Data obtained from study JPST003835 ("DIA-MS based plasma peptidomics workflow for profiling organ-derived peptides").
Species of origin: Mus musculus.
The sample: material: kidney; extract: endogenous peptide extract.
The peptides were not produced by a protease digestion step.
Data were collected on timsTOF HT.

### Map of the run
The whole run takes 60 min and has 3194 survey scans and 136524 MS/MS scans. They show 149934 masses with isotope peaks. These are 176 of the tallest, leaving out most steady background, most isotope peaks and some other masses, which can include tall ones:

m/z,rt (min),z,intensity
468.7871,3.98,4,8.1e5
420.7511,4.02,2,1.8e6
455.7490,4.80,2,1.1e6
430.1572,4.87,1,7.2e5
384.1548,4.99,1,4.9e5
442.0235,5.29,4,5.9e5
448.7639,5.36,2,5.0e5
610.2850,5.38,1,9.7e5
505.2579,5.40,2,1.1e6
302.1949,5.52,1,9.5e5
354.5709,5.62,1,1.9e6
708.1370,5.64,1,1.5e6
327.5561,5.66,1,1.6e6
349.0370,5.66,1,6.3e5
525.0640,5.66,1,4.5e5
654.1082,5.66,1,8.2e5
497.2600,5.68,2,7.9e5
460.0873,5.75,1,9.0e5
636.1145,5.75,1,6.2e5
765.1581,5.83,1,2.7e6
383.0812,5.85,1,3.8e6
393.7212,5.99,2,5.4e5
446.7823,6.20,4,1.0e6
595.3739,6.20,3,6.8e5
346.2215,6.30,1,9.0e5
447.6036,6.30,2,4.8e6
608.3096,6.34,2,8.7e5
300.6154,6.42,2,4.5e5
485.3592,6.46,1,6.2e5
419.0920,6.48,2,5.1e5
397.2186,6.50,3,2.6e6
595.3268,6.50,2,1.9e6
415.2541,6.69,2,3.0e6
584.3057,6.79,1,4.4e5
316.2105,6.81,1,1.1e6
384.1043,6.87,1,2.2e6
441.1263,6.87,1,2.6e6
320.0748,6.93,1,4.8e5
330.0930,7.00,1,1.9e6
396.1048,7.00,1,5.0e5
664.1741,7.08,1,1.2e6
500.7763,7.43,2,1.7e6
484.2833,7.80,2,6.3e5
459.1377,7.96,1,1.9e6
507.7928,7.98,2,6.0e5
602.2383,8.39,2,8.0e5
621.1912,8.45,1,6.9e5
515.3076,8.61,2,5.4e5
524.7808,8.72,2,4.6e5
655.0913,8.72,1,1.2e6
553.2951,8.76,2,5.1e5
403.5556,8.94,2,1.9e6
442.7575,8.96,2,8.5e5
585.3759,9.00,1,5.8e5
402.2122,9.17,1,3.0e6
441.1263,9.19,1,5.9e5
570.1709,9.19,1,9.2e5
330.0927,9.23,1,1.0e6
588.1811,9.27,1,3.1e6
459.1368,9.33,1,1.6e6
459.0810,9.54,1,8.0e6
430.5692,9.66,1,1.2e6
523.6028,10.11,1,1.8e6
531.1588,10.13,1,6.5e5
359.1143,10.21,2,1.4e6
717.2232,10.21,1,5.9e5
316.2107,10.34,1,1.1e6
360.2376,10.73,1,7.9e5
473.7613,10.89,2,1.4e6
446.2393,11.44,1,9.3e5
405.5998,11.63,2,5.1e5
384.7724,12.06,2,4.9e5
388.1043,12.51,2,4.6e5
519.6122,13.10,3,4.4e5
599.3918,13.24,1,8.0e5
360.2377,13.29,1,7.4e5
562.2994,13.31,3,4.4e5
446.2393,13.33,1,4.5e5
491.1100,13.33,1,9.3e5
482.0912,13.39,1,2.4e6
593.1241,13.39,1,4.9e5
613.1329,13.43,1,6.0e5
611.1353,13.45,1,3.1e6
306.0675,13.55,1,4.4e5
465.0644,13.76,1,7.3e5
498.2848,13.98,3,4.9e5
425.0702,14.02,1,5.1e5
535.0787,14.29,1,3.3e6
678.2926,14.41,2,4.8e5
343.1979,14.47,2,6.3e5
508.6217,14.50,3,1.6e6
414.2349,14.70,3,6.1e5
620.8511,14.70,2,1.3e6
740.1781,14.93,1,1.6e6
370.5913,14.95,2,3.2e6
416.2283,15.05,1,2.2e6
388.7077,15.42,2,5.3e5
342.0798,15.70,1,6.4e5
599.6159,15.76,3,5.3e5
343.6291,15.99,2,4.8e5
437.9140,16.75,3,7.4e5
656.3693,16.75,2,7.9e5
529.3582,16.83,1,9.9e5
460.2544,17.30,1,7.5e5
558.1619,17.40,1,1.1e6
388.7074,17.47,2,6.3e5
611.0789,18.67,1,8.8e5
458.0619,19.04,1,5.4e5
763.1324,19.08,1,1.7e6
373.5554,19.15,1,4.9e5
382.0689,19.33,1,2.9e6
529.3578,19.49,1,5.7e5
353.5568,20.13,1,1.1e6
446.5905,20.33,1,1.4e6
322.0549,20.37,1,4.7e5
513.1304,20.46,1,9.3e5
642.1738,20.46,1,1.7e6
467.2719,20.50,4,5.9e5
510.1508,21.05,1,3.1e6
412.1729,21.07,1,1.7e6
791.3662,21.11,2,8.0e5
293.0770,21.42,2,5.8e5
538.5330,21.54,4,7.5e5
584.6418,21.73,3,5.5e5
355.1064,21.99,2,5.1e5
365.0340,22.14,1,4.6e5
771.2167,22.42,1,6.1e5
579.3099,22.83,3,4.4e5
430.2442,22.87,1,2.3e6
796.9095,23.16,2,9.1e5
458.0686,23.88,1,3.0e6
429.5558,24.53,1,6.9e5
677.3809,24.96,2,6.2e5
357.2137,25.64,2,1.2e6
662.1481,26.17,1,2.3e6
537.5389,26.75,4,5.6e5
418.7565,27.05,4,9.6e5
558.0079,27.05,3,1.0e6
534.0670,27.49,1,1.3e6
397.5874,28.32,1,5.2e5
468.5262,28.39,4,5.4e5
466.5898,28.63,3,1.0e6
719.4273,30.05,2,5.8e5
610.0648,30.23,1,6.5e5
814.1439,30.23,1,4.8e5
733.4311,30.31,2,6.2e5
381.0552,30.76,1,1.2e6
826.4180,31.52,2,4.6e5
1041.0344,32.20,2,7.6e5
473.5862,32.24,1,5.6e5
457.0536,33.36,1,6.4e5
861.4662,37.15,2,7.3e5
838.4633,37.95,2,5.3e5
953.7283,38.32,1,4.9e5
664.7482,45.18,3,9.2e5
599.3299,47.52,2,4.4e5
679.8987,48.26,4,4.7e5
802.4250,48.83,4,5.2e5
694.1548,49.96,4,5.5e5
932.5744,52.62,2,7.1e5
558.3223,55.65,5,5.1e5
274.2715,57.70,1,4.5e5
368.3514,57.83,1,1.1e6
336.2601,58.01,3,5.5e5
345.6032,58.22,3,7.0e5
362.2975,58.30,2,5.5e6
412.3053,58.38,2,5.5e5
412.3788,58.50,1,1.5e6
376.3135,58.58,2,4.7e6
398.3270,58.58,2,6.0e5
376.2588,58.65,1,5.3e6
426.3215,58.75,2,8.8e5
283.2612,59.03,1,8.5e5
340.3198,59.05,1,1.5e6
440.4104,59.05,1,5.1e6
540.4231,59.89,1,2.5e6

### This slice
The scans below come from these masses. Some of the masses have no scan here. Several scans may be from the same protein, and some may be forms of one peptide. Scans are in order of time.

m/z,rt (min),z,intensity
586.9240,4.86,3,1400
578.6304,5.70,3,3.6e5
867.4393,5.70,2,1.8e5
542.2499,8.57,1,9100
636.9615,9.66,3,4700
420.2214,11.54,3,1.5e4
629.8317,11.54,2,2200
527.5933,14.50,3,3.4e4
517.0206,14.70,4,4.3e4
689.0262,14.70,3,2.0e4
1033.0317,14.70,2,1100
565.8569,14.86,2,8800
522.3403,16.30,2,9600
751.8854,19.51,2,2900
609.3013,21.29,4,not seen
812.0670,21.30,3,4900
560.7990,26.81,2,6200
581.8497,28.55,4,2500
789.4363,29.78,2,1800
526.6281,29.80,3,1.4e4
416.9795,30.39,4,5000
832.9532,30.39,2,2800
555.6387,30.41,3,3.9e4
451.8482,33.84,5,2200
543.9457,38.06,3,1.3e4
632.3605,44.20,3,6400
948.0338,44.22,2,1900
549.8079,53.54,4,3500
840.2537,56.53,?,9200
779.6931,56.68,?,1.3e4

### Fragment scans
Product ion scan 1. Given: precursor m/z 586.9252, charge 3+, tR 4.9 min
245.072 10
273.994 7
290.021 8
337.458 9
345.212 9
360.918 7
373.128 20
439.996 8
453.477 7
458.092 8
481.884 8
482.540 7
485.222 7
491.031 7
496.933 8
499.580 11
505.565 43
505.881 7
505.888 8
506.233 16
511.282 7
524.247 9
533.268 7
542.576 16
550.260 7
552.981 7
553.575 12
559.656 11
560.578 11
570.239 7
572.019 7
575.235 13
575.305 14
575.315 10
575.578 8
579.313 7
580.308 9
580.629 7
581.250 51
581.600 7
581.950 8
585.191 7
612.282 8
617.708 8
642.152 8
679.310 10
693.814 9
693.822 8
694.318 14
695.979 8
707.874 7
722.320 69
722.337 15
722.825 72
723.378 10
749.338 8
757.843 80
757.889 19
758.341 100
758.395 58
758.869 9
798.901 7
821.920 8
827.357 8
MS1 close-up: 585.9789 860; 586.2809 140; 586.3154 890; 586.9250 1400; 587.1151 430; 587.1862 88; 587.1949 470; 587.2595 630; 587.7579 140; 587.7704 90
What each peak is: [(550.260, "y9²⁺"), (693.822, "y12²⁺ +SEA"), (722.337, "y13²⁺ +G"), (757.843, "y14²⁺ +A"), (505.565, "y14³⁺"), (373.128, "b4"), (570.239, "b11²⁺"), (749.338, "y14-NH3²⁺"), (581.250, "parent-NH3³⁺"), (758.341, "y14²⁺ isotope")]
Putative IDs:
* DEAGSEAHREGETRNT - 0.90

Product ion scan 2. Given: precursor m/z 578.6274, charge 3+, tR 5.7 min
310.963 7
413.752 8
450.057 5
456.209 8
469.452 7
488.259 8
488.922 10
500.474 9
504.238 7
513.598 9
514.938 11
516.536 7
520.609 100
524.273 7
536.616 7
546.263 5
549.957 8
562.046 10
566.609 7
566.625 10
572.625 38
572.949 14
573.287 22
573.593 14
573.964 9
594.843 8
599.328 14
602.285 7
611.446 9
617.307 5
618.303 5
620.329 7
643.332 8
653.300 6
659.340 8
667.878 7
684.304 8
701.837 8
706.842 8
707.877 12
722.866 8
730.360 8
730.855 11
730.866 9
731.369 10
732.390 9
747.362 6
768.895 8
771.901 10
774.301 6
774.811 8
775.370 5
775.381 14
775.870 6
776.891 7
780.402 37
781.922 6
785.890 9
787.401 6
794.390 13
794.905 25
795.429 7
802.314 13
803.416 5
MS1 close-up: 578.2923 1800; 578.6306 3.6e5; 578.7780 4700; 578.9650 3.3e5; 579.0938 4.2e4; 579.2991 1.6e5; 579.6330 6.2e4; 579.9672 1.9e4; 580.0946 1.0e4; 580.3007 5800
What each peak is: [(617.307, "y6"), (780.402, "y14²⁺"), (701.837, "b13²⁺"), (730.360, "b14²⁺ +G"), (794.390, "b15²⁺ +K"), (722.866, "y13-H2O²⁺"), (771.901, "y14-NH3²⁺"), (785.890, "b15-NH3²⁺"), (572.625, "parent-H2O³⁺"), (572.949, "parent-NH3³⁺"), (573.287, "parent-NH3³⁺ isotope"), (730.855, "b14²⁺ isotope"), (730.866, "b14²⁺ isotope"), (731.369, "b14²⁺ 2nd isotope")]
Putative IDs:
* SSPEHVNRPINGNGKQ - 0.90

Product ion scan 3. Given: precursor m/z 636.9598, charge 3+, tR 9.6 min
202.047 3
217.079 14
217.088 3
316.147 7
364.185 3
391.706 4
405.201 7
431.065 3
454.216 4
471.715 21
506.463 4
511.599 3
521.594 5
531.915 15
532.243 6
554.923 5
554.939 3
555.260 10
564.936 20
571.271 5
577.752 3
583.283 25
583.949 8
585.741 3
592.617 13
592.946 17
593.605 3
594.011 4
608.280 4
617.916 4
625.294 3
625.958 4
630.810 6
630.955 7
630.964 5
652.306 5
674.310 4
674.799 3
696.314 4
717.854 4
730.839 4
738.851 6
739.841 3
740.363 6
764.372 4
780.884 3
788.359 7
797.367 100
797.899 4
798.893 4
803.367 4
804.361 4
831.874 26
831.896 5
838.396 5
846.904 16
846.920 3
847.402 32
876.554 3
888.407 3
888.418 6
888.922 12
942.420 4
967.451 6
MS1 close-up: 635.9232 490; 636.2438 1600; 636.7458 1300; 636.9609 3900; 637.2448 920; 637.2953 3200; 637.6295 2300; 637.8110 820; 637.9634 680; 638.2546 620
What each peak is: [(942.420, "y8"), (471.715, "y8²⁺"), (577.752, "y10²⁺ +PD"), (797.367, "y14²⁺"), (531.915, "y14³⁺"), (846.904, "y15²⁺ +V"), (564.936, "y15³⁺"), (217.079, "b2 +SE"), (316.147, "b3 +V"), (967.451, "b9"), (738.851, "b13²⁺"), (803.367, "b14²⁺ +E"), (831.874, "b15²⁺ +G"), (888.418, "b16²⁺ +L"), (739.841, "y13-H2O²⁺"), (788.359, "y14-H2O²⁺"), (838.396, "y15-NH3²⁺"), (630.955, "parent-H2O³⁺"), (652.306, "internal PDRAPD"), (847.402, "y15²⁺ isotope"), (888.922, "b16²⁺ isotope")]
Putative IDs:
* SEVPDRAPDSRHEEGLD - 0.99

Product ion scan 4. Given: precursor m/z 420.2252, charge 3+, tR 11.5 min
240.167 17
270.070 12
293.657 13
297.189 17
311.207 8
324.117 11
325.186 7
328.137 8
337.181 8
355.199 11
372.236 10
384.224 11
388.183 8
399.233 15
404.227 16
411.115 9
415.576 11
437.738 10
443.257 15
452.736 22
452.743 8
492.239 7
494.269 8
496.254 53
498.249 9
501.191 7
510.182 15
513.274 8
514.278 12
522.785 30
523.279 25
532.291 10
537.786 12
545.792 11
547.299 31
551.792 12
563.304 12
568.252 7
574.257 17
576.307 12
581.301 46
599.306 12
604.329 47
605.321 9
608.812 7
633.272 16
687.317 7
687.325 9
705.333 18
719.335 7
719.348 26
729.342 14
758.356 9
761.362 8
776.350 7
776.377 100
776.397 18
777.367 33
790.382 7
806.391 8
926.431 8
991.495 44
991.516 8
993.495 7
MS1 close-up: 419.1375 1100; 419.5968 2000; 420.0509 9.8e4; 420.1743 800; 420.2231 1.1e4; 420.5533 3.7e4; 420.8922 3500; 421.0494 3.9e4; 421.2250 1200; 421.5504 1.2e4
What each peak is: [(547.299, "y5"), (604.329, "y6 +G"), (719.348, "y7 +D"), (776.377, "y8 +G"), (452.736, "y9²⁺ +K"), (991.495, "y10 +S"), (496.254, "y10²⁺"), (545.792, "y11²⁺ +V"), (581.301, "y12²⁺ +A"), (355.199, "b4"), (399.233, "y4-NH3"), (758.356, "y8-H2O"), (337.181, "b4-H2O"), (523.279, "b6-NH3"), (576.307, "b12-H2O²⁺"), (240.167, "a3"), (388.183, "internal SKGD")]
Putative IDs:
* PAVSKGDGMRGLA - 0.99

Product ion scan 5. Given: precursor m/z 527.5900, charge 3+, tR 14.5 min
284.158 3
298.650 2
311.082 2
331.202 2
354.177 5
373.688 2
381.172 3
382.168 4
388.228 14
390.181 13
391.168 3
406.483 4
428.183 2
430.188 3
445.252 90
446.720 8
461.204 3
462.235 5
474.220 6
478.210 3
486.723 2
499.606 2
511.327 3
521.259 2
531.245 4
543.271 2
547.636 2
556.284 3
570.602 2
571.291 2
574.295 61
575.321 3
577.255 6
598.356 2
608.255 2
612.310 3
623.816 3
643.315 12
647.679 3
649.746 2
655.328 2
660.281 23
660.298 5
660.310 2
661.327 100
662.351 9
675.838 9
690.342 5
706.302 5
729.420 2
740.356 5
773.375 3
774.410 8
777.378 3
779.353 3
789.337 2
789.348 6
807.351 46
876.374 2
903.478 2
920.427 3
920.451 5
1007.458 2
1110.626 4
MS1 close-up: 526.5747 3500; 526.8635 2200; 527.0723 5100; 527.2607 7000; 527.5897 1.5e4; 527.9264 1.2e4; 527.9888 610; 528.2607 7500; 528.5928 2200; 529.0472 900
What each peak is: [(388.228, "y4"), (445.252, "y5 +G"), (574.295, "y6 +E"), (661.327, "y7 +S"), (774.410, "y8 +L"), (675.838, "y13²⁺"), (740.356, "y14²⁺ +E"), (474.220, "b4"), (531.245, "b5 +G"), (660.281, "b6 +E"), (807.351, "b7 +F"), (920.427, "b8 +L"), (1007.458, "b9 +S"), (556.284, "y6-H2O"), (643.315, "y7-H2O"), (903.478, "y9-H2O"), (789.337, "b7-H2O"), (779.353, "a7"), (462.235, "internal KGEF")]
Putative IDs:
* TEDKGEFLSEGGGVR - 0.99

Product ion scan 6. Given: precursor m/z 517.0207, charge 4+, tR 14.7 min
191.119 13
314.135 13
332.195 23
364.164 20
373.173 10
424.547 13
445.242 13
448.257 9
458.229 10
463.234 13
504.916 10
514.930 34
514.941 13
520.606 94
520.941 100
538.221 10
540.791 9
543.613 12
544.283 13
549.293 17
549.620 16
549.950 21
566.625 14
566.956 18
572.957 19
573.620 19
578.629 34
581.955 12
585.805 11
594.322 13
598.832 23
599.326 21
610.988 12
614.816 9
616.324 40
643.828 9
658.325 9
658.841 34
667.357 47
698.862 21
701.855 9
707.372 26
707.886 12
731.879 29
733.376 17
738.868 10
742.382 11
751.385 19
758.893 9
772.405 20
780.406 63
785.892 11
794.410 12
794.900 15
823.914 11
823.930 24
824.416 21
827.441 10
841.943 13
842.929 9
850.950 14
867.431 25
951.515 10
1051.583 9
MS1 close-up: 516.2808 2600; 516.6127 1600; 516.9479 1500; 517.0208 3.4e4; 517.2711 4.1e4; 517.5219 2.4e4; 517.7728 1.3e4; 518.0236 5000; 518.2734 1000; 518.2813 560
What each peak is: [(827.441, "y8"), (549.293, "y10²⁺ +NR"), (598.832, "y11²⁺ +V"), (667.357, "y12²⁺ +H"), (445.242, "y12³⁺"), (731.879, "y13²⁺ +E"), (780.406, "y14²⁺ +P"), (520.606, "y14³⁺"), (823.914, "y15²⁺ +S"), (549.620, "y15³⁺"), (616.324, "y17³⁺ +LS"), (332.195, "b3 +AFL"), (867.431, "b16²⁺"), (578.629, "b16³⁺"), (540.791, "y10-NH3²⁺"), (658.841, "y12-NH3²⁺"), (191.119, "a2"), (314.135, "internal SPE"), (364.164, "internal PEH"), (463.234, "internal PEHV"), (733.376, "internal PEHVNR"), (520.941, "y14³⁺ isotope"), (549.950, "y15³⁺ isotope"), (824.416, "y15²⁺ isotope")]
Putative IDs:
* AFLSSPEHVNRPINGNGKQ - 0.99

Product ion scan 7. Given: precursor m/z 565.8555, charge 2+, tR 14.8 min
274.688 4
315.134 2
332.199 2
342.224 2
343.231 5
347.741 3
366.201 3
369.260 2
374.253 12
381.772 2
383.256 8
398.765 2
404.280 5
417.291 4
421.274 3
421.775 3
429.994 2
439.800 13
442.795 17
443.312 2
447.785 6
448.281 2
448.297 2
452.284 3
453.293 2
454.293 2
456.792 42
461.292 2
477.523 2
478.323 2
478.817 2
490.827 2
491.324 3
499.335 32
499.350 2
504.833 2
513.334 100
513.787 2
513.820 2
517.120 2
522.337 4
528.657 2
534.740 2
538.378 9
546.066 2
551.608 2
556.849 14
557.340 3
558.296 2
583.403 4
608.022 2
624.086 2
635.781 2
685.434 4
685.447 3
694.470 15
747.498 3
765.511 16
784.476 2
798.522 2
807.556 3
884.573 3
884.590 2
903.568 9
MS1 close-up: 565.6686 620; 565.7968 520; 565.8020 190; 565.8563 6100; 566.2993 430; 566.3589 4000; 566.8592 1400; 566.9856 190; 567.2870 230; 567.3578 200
What each peak is: [(366.201, "y3 +FLS"), (903.568, "y8"), (452.284, "y8²⁺"), (453.293, "b4"), (694.470, "b6 +IK"), (347.741, "b6²⁺"), (765.511, "b7 +A"), (383.256, "b7²⁺"), (456.792, "b8²⁺ +F"), (513.334, "b9²⁺ +L"), (274.688, "b5-H2O²⁺"), (747.498, "b7-H2O"), (374.253, "b7-H2O²⁺"), (447.785, "b8-H2O²⁺"), (448.281, "b8-NH3²⁺"), (556.849, "parent-H2O²⁺"), (557.340, "parent-NH3²⁺"), (332.199, "internal AFL")]
Putative IDs:
* ARPKIKAFLS - 0.99

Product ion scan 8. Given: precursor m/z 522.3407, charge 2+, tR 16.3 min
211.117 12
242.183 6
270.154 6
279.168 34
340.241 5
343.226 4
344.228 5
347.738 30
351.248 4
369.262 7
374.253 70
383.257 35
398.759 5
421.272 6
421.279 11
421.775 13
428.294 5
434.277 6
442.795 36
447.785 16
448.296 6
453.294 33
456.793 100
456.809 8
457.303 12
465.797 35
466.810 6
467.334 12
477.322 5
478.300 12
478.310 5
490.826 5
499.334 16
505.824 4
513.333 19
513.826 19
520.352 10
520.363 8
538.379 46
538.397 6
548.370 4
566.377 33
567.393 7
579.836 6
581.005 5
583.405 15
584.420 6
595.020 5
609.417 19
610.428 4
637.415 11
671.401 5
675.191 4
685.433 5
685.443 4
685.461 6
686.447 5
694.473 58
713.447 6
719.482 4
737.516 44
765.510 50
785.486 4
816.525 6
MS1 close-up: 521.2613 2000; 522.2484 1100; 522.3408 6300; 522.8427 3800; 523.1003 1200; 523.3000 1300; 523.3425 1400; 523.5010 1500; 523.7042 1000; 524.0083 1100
Compared with scan 7, the neutral mass is about 87.03 Da lighter. Recurring here: scan 7's b4, b6, b6²⁺, b7, b7²⁺ and b8²⁺. Shifted by that mass: that scan's y3 to 279.168 (y2 here), y8 to 816.525 (y7 here).
What each peak is: [(279.168, "y2 +FL"), (478.300, "y4 +KA"), (719.482, "y6 +KI"), (816.525, "y7 +P"), (453.294, "b4"), (566.377, "b5 +I"), (694.473, "b6 +K"), (347.738, "b6²⁺"), (765.510, "b7 +A"), (383.257, "b7²⁺"), (456.793, "b8²⁺ +F"), (478.310, "y8-NH3²⁺"), (211.117, "b2-NH3"), (548.370, "b5-H2O"), (374.253, "b7-H2O²⁺"), (447.785, "b8-H2O²⁺"), (538.379, "a5"), (737.516, "a7"), (513.333, "parent-H2O²⁺"), (513.826, "parent-NH3²⁺"), (467.334, "internal PKIK"), (685.443, "internal PKIKAF")]
Putative IDs:
* ARPKIKAFL - 0.99

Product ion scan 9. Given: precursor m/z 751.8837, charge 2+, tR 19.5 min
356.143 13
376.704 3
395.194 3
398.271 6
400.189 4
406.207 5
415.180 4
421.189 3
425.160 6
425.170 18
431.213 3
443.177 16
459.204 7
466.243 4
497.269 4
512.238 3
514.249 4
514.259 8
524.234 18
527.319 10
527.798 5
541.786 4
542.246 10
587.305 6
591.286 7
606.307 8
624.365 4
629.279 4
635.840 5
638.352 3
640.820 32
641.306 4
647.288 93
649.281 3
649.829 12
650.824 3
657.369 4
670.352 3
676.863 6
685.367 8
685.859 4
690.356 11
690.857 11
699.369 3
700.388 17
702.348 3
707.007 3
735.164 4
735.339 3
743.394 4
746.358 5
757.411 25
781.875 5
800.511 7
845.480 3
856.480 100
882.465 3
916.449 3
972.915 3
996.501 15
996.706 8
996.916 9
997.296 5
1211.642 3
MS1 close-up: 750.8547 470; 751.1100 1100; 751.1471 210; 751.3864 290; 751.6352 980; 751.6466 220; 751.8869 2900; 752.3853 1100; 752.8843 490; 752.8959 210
What each peak is: [(421.189, "y4"), (647.288, "y6 +PE"), (746.358, "y7 +V"), (916.449, "y9 +LG"), (702.348, "y13²⁺"), (459.204, "b4"), (587.305, "b5 +K"), (700.388, "b6 +L"), (757.411, "b7 +G"), (856.480, "b8 +V"), (541.786, "b10²⁺ +PE"), (606.307, "b11²⁺ +E"), (649.829, "b12²⁺ +S"), (699.369, "b13²⁺ +V"), (629.279, "y6-H2O"), (640.820, "b12-H2O²⁺"), (641.306, "b12-NH3²⁺"), (690.356, "b13-H2O²⁺"), (690.857, "b13-NH3²⁺"), (431.213, "a4"), (356.143, "internal PEE"), (443.177, "internal PEES"), (542.246, "internal PEESV")]
Putative IDs:
* VTEEKLGVPEESVS - 0.98

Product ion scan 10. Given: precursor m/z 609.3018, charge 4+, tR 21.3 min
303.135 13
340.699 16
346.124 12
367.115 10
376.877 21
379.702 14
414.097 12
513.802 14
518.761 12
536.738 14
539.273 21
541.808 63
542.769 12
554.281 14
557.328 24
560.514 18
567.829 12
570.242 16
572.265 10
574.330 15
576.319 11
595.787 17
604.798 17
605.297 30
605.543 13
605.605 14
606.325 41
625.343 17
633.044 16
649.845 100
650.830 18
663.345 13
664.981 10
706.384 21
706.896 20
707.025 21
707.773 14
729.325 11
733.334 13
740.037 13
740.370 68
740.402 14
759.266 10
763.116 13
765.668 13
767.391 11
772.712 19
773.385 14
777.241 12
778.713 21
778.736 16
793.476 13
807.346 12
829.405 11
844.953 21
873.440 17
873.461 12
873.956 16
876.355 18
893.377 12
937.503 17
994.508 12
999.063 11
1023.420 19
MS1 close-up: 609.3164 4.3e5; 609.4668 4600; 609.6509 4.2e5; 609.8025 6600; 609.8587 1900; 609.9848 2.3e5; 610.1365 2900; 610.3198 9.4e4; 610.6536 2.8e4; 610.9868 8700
What each peak is: [(541.808, "y11²⁺"), (606.325, "y12²⁺ +E"), (649.845, "y13²⁺ +S"), (706.384, "y14²⁺ +L"), (994.508, "y19²⁺"), (663.345, "y19³⁺"), (740.037, "y21³⁺ +TE"), (876.355, "b8"), (1023.420, "b9 +F"), (604.798, "parent-H2O⁴⁺"), (346.124, "internal DTE")]
Putative IDs:
* TDTEDKGEFLSEGGGVRGPRVVE - 0.90

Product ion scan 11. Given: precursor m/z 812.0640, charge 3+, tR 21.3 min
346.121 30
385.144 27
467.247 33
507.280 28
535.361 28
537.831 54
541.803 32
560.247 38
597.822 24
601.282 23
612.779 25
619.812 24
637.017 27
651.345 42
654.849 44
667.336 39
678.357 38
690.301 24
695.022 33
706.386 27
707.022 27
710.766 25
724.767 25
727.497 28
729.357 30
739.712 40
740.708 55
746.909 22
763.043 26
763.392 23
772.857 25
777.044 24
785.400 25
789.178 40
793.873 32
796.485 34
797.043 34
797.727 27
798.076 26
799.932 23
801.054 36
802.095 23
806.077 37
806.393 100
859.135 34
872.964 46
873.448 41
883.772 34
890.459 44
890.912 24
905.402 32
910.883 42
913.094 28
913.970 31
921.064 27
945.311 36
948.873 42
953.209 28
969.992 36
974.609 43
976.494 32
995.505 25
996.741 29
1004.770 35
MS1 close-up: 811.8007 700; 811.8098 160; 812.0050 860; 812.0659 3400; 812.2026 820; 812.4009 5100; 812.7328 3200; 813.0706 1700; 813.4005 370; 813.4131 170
What each peak is: [(541.803, "y11²⁺"), (706.386, "y14²⁺ +LSE"), (872.964, "y17²⁺ +GEF"), (690.301, "b6"), (597.822, "y12-NH3²⁺"), (560.247, "b10-NH3²⁺"), (806.077, "parent-H2O³⁺"), (806.393, "parent-NH3³⁺")]
Putative IDs:
* TDTEDKGEFLSEGGGVRGPRVVE - 0.60

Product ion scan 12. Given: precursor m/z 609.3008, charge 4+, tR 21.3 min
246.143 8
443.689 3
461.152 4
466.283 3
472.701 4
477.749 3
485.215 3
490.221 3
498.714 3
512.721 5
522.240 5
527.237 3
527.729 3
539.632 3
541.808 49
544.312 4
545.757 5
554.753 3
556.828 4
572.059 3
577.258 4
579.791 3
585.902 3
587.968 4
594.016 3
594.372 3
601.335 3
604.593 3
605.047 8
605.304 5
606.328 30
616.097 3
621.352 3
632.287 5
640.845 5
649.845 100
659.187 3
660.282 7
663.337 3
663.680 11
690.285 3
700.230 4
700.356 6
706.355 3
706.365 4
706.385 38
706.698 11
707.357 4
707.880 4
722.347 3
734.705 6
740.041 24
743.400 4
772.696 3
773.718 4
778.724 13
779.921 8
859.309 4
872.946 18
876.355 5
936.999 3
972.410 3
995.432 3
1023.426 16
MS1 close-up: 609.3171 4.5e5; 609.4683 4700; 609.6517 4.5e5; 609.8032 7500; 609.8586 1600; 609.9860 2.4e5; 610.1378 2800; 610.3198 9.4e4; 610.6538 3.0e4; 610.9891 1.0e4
Same precursor as scan 10 and at about the same time. Shared peaks include scan 10's b8, b9, y11²⁺, y12²⁺, y13²⁺, y14²⁺, y19³⁺ and y21³⁺.
What each peak is: [(541.808, "y11²⁺"), (606.328, "y12²⁺ +E"), (649.845, "y13²⁺ +S"), (706.385, "y14²⁺ +L"), (779.921, "y15²⁺ +F"), (872.946, "y17²⁺ +GE"), (936.999, "y18²⁺ +K"), (663.337, "y19³⁺ +D"), (706.355, "y20³⁺ +E"), (740.041, "y21³⁺ +T"), (690.285, "b6"), (876.355, "b8 +GE"), (1023.426, "b9 +F"), (640.845, "y13-H2O²⁺"), (995.432, "a9"), (605.047, "parent-NH3⁴⁺"), (461.152, "internal DTED")]
Putative IDs:
* TDTEDKGEFLSEGGGVRGPRVVE - 0.90

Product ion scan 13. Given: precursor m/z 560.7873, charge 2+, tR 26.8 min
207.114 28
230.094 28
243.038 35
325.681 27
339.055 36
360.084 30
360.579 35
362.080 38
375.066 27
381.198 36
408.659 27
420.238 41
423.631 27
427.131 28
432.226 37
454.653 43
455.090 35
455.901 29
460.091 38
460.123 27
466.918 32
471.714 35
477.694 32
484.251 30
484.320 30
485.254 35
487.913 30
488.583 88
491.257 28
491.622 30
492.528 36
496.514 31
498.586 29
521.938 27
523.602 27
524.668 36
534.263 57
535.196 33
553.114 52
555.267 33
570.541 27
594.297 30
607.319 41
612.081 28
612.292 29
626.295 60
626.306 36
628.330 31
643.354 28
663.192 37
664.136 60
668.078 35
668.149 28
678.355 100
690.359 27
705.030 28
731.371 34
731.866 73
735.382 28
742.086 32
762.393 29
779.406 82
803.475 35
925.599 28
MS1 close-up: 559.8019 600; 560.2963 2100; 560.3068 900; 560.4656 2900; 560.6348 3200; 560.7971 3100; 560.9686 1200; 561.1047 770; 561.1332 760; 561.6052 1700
What each peak is: none
Putative IDs: no peptide assigned

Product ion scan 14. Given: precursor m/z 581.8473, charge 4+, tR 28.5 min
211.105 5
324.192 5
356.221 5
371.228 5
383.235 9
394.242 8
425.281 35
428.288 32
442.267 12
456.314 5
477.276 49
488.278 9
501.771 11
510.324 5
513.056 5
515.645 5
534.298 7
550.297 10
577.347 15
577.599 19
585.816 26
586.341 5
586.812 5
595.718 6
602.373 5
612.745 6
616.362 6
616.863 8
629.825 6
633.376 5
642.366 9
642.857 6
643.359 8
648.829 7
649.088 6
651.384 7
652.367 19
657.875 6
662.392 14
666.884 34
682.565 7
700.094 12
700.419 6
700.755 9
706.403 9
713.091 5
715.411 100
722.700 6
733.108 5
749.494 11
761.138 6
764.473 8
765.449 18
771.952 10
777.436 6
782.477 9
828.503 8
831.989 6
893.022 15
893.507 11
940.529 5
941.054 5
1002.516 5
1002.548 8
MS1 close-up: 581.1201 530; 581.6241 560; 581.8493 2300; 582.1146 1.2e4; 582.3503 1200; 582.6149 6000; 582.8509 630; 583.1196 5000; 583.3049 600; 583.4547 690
What each peak is: [(428.288, "y4"), (616.362, "y10²⁺"), (666.884, "y11²⁺ +T"), (715.411, "y12²⁺ +P"), (477.276, "y12³⁺"), (771.952, "y13²⁺ +L"), (828.503, "y14²⁺ +L"), (893.022, "y15²⁺ +E"), (782.477, "b7"), (657.875, "y11-H2O²⁺"), (706.403, "y12-H2O²⁺"), (211.105, "b2-NH3"), (324.192, "b3-NH3"), (394.242, "b4-H2O"), (651.384, "b6-H2O"), (652.367, "b6-NH3"), (764.473, "b7-H2O"), (765.449, "b7-NH3"), (602.373, "b11-H2O²⁺"), (940.529, "b16-NH3²⁺"), (577.347, "parent-H2O⁴⁺"), (577.599, "parent-NH3⁴⁺"), (356.221, "internal ELL"), (371.228, "internal KEL"), (442.267, "internal IAKE"), (616.863, "y10²⁺ isotope")]
Putative IDs:
* QVIAKELLPTKDRQYLPALK - 0.90

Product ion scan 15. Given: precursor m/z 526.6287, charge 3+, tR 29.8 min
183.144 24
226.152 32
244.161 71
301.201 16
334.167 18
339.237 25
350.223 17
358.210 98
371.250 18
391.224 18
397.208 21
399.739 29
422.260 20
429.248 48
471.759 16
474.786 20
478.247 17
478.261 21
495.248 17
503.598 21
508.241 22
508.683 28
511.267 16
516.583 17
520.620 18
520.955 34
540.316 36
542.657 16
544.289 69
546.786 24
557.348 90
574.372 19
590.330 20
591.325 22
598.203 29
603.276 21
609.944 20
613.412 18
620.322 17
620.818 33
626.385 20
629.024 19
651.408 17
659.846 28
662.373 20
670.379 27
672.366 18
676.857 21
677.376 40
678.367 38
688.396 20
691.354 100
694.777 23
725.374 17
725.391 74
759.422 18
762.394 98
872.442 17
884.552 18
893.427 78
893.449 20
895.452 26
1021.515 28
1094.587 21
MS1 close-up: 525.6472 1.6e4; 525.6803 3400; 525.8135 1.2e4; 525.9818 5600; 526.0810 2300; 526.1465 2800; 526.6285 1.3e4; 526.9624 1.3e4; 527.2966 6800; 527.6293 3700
What each peak is: [(358.210, "y3 +NPK"), (544.289, "y4 +W"), (691.354, "y5 +F"), (762.394, "y6 +A"), (893.427, "y7 +M"), (1021.515, "y8 +K"), (511.267, "y8²⁺"), (546.786, "y9²⁺ +A"), (620.322, "y10²⁺ +F"), (676.857, "y11²⁺ +I"), (725.391, "y12²⁺ +P"), (226.152, "b2 +KP"), (339.237, "b3 +I"), (557.348, "b5 +FA"), (540.316, "b5-NH3"), (399.739, "b7-H2O²⁺"), (520.620, "parent-H2O³⁺"), (520.955, "parent-NH3³⁺"), (429.248, "internal PIFA"), (478.247, "internal FAKM")]
Putative IDs:
* KPIFAKMAFWNPK - 0.99

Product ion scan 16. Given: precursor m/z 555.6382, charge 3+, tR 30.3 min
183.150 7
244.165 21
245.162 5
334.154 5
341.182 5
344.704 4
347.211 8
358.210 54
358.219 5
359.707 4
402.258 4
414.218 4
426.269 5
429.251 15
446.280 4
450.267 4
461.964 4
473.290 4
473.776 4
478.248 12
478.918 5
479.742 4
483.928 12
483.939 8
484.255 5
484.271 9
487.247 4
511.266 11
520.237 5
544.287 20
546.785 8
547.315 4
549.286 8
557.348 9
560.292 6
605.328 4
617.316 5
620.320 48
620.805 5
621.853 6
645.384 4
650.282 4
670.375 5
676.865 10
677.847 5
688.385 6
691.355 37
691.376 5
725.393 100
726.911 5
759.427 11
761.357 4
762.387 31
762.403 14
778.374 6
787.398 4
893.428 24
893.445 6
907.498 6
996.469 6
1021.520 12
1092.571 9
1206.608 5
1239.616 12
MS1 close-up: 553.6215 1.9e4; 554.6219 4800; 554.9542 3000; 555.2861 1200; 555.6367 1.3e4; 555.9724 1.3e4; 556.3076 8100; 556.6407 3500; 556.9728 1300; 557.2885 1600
Compared with scan 15, this peptide measures about 87.03 Da heavier. Shared peaks include scan 15's y6, y7, y8, y8²⁺, y9²⁺, y10²⁺, y11²⁺ and y12²⁺. Moved by the same mass: scan 15's b3 to 426.269 (b4 here).
What each peak is: [(244.165, "y2 +PK"), (358.210, "y3 +N"), (544.287, "y4 +W"), (691.355, "y5 +F"), (762.387, "y6 +A"), (893.428, "y7 +M"), (1021.520, "y8 +K"), (511.266, "y8²⁺"), (1092.571, "y9 +A"), (546.785, "y9²⁺"), (1239.616, "y10 +F"), (620.320, "y10²⁺"), (676.865, "y11²⁺ +I"), (725.393, "y12²⁺ +P"), (483.928, "y12³⁺"), (426.269, "b4"), (341.182, "y3-NH3"), (334.154, "internal FW"), (429.251, "internal PIFA"), (478.248, "internal FAKM"), (688.385, "internal PIFAKM")]
Putative IDs:
* SKPIFAKMAFWNPK - 0.99

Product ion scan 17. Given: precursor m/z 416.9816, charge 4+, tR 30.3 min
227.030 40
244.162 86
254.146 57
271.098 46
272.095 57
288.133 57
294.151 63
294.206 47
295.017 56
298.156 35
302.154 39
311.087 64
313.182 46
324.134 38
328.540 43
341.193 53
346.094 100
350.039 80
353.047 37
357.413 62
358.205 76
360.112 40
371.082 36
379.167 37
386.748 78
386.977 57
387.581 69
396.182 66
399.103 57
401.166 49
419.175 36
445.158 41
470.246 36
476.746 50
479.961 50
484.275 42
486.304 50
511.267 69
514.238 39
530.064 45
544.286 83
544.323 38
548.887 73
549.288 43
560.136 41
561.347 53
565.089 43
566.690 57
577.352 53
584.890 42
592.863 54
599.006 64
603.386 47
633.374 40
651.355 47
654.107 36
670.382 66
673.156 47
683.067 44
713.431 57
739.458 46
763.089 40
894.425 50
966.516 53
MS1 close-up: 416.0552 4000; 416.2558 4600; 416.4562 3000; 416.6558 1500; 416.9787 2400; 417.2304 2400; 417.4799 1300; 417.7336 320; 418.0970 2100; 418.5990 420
Same neutral mass as scan 16, at another charge and at about the same time. Recurring here: scan 16's y2, y3, y4 and y8²⁺.
What each peak is: [(244.162, "y2 +PK"), (358.205, "y3 +N"), (544.286, "y4 +W"), (511.267, "y8²⁺"), (313.182, "b3 +SKP")]
Putative IDs:
* SKPIFAKMAFWNPK - 0.90

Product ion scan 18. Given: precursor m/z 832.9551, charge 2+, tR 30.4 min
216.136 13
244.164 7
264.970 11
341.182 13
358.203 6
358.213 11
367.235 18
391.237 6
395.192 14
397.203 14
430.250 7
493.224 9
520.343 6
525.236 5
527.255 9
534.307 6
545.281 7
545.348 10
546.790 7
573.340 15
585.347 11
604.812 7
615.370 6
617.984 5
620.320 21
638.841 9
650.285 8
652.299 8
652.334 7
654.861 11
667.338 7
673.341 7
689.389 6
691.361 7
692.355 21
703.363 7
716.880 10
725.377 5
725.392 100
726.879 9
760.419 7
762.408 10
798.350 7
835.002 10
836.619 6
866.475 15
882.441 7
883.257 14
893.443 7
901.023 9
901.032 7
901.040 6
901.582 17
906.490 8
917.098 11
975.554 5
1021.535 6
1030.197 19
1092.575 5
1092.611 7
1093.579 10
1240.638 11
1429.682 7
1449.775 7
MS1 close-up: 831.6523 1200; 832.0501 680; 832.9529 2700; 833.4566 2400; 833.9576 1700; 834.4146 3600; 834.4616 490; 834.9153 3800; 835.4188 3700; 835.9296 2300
Same neutral mass as scan 16, in a different charge state and at about the same time. The peaks in common include scan 16's y3, y5, y7, y8, y9, y9²⁺, y10²⁺ and y12²⁺.
What each peak is: [(244.164, "y2 +PK"), (358.213, "y3 +N"), (691.361, "y5 +FW"), (762.408, "y6 +A"), (893.443, "y7 +M"), (1021.535, "y8 +K"), (1092.575, "y9 +A"), (546.790, "y9²⁺"), (620.320, "y10²⁺ +F"), (1449.775, "y12 +PI"), (725.392, "y12²⁺"), (216.136, "b2 +SK"), (573.340, "b5 +PIF"), (341.182, "y3-NH3"), (527.255, "y4-NH3"), (716.880, "y12-NH3²⁺"), (545.348, "a5")]
Putative IDs:
* SKPIFAKMAFWNPK - 0.99

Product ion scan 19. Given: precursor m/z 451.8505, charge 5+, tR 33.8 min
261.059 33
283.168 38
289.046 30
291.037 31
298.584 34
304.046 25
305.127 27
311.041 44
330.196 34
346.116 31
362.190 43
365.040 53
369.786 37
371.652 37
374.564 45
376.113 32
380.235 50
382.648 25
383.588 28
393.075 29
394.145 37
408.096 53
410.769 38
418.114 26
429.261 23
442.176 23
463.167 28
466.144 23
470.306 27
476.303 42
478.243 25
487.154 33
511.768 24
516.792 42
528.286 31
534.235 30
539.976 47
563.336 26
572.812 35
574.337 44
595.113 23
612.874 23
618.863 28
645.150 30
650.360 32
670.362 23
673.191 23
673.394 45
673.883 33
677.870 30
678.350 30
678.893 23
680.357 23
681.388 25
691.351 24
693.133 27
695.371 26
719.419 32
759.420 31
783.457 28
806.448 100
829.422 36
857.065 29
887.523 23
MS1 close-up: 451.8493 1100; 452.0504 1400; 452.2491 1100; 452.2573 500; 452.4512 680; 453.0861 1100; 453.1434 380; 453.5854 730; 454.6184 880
What each peak is: [(691.351, "y5"), (478.243, "b4"), (678.350, "b6 +LS"), (806.448, "b7 +K"), (673.394, "b12-NH3²⁺"), (650.360, "a6")]
Putative IDs:
* SSRFLSKPIFAKMAFWNPK - 0.60

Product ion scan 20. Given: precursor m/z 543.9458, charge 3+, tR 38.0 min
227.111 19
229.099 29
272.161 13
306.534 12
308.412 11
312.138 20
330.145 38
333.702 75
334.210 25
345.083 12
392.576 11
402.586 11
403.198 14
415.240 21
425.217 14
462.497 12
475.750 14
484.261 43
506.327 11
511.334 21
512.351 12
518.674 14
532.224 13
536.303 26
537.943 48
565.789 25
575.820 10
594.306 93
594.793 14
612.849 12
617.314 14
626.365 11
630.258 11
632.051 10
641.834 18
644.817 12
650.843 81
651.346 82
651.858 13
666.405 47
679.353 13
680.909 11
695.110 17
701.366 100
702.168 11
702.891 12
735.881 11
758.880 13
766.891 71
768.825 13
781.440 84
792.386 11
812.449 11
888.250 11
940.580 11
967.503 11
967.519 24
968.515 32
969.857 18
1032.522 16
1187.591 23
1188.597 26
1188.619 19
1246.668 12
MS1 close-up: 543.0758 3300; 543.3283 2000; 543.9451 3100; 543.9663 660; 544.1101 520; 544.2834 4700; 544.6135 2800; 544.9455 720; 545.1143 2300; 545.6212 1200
What each peak is: [(227.111, "y2 +AH"), (666.405, "y6"), (333.702, "y6²⁺"), (781.440, "y7 +D"), (967.503, "y8 +W"), (484.261, "y8²⁺"), (565.789, "y9²⁺ +Y"), (1187.591, "y10 +G"), (594.306, "y10²⁺"), (650.843, "y11²⁺ +L"), (701.366, "y12²⁺ +T"), (766.891, "y13²⁺ +M"), (229.099, "b2 +PM"), (330.145, "b3 +T"), (617.314, "b10²⁺"), (536.303, "y5-NH3"), (475.750, "y8-NH3²⁺"), (641.834, "y11-H2O²⁺"), (312.138, "b3-H2O"), (425.217, "b4-H2O"), (537.943, "parent-H2O³⁺"), (272.161, "internal TLG"), (403.198, "internal MTLG"), (651.346, "y11²⁺ isotope"), (1188.597, "y10 isotope")]
Putative IDs:
* PMTLGYWDIRGLAH - 0.99

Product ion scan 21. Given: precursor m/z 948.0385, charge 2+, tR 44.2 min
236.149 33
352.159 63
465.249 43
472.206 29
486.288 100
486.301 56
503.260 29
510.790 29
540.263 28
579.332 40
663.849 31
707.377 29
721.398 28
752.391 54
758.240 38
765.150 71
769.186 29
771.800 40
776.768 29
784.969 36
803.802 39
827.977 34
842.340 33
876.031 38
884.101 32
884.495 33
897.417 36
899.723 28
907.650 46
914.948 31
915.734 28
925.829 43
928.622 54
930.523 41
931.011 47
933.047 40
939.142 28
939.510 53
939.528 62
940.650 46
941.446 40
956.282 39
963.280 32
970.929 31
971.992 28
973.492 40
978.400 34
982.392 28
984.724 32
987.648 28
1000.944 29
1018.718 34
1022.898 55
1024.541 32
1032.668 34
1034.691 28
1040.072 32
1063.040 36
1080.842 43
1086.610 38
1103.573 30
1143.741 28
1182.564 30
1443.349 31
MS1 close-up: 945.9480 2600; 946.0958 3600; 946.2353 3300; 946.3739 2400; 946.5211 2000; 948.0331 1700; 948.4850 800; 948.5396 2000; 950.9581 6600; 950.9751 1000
What each peak is: [(486.288, "y4"), (352.159, "b3 +HVD"), (465.249, "b4 +L"), (707.377, "b6 +IE"), (930.523, "b8-H2O"), (579.332, "b10-H2O²⁺"), (939.528, "parent-NH3²⁺")]
Putative IDs:
* HVDLIEKLLNYAPLEK - 0.85

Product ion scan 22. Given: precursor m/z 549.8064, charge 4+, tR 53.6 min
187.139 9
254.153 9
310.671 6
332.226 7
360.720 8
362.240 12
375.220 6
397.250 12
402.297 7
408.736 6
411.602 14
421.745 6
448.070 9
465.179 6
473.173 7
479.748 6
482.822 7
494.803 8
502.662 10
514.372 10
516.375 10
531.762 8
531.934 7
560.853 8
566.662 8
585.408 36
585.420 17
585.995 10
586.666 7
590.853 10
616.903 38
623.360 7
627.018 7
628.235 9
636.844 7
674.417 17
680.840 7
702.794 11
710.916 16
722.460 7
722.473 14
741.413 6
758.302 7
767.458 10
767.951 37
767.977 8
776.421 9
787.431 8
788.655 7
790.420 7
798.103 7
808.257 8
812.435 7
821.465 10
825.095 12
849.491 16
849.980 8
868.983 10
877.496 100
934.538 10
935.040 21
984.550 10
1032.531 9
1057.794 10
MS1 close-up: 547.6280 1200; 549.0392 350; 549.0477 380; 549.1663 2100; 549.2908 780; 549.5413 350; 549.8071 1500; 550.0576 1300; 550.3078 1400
Relative to scan 20, this peptide measures about 566.38 Da heavier. Moved by the same mass, divided by the ion's charge: that scan's y6²⁺ to 616.903 (y11²⁺ here), y8²⁺ to 767.458 (y13²⁺ here), y10²⁺ to 877.496 (y15²⁺ here), y12²⁺ to 984.550 (y17²⁺ here).
What each peak is: [(514.372, "y4"), (585.408, "y5 +A"), (722.473, "y6 +H"), (397.250, "y7²⁺ +A"), (616.903, "y11²⁺"), (411.602, "y11³⁺"), (674.417, "y12²⁺ +D"), (767.458, "y13²⁺ +W"), (877.496, "y15²⁺ +GY"), (984.550, "y17²⁺ +TL"), (868.983, "y15-NH3²⁺"), (465.179, "internal YWD")]
Putative IDs:
* PMTLGYWDIRGLAHAIRLL - 0.99

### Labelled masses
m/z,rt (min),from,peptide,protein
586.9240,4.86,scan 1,DEAGSEAHREGETRNT,Fga
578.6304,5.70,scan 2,SSPEHVNRPINGNGKQ,Gstp2 (or a close relative)
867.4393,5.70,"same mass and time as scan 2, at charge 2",SSPEHVNRPINGNGKQ,Gstp2 (or a close relative)
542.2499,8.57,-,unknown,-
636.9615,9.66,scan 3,SEVPDRAPDSRHEEGLD,Tmem119
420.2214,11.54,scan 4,PAVSKGDGMRGLA,Ap2a2 (or a close relative)
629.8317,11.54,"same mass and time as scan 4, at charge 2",PAVSKGDGMRGLA,Ap2a2 (or a close relative)
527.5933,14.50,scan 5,TEDKGEFLSEGGGVR,Fga
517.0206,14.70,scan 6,AFLSSPEHVNRPINGNGKQ,Gstp2 (or a close relative)
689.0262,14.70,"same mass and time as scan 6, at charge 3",AFLSSPEHVNRPINGNGKQ,Gstp2 (or a close relative)
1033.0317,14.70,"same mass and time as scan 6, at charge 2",AFLSSPEHVNRPINGNGKQ,Gstp2 (or a close relative)
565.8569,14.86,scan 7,ARPKIKAFLS,Gstp2 (or a close relative)
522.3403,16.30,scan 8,ARPKIKAFL,Gstp2 (or a close relative)
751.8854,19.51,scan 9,VTEEKLGVPEESVS,Tmem119
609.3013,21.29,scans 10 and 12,TDTEDKGEFLSEGGGVRGPRVVE,Fga
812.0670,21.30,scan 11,TDTEDKGEFLSEGGGVRGPRVVE (uncertain),"Fga, if the peptide is right"
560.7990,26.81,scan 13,unknown,-
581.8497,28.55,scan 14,QVIAKELLPTKDRQYLPALK,Fga
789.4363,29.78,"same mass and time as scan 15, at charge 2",KPIFAKMAFWNPK,Gstm2
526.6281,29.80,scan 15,KPIFAKMAFWNPK,Gstm2
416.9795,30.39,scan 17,SKPIFAKMAFWNPK,Gstm2
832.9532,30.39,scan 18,SKPIFAKMAFWNPK,Gstm2
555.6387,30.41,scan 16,SKPIFAKMAFWNPK,Gstm2
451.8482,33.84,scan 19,SSRFLSKPIFAKMAFWNPK (uncertain),"Gstm2, if the peptide is right"
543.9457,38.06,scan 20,PMTLGYWDIRGLAH,Gstm2 (or a close relative)
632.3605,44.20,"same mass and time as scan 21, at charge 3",HVDLIEKLLNYAPLEK,Polr2l
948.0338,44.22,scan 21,HVDLIEKLLNYAPLEK,Polr2l
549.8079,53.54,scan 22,PMTLGYWDIRGLAHAIRLL,Gstm2 (or a close relative)
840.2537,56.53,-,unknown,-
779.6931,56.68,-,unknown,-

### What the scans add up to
- Scans 1, 5, 10, 12 and 14: 4 peptides of Fibrinogen alpha chain (Fga, E9PV24). These scans cover residues 20-42, 207-226 and 527-542 of its 789 residues. Scan 11 may belong here too.
- Scans 2, 6, 7 and 8: 4 peptides of Glutathione S-transferase P 2 (Gstp2, P46425). These scans cover residues 186-210 of its 210 residues. Each could also come from a close relative.
- Scans 3 and 9: 2 peptides of Transmembrane protein 119 (Tmem119, Q8R138). These scans cover residues 146-162 and 221-234 of its 280 residues.
- Scans 15, 16, 17, 18, 20 and 22: 4 peptides of Glutathione S-transferase Mu 2 (Gstm2, P15626). These scans cover residues 2-20 and 205-218 of its 218 residues. 2 of the peptides could also come from a close relative. Scan 19 may belong here too.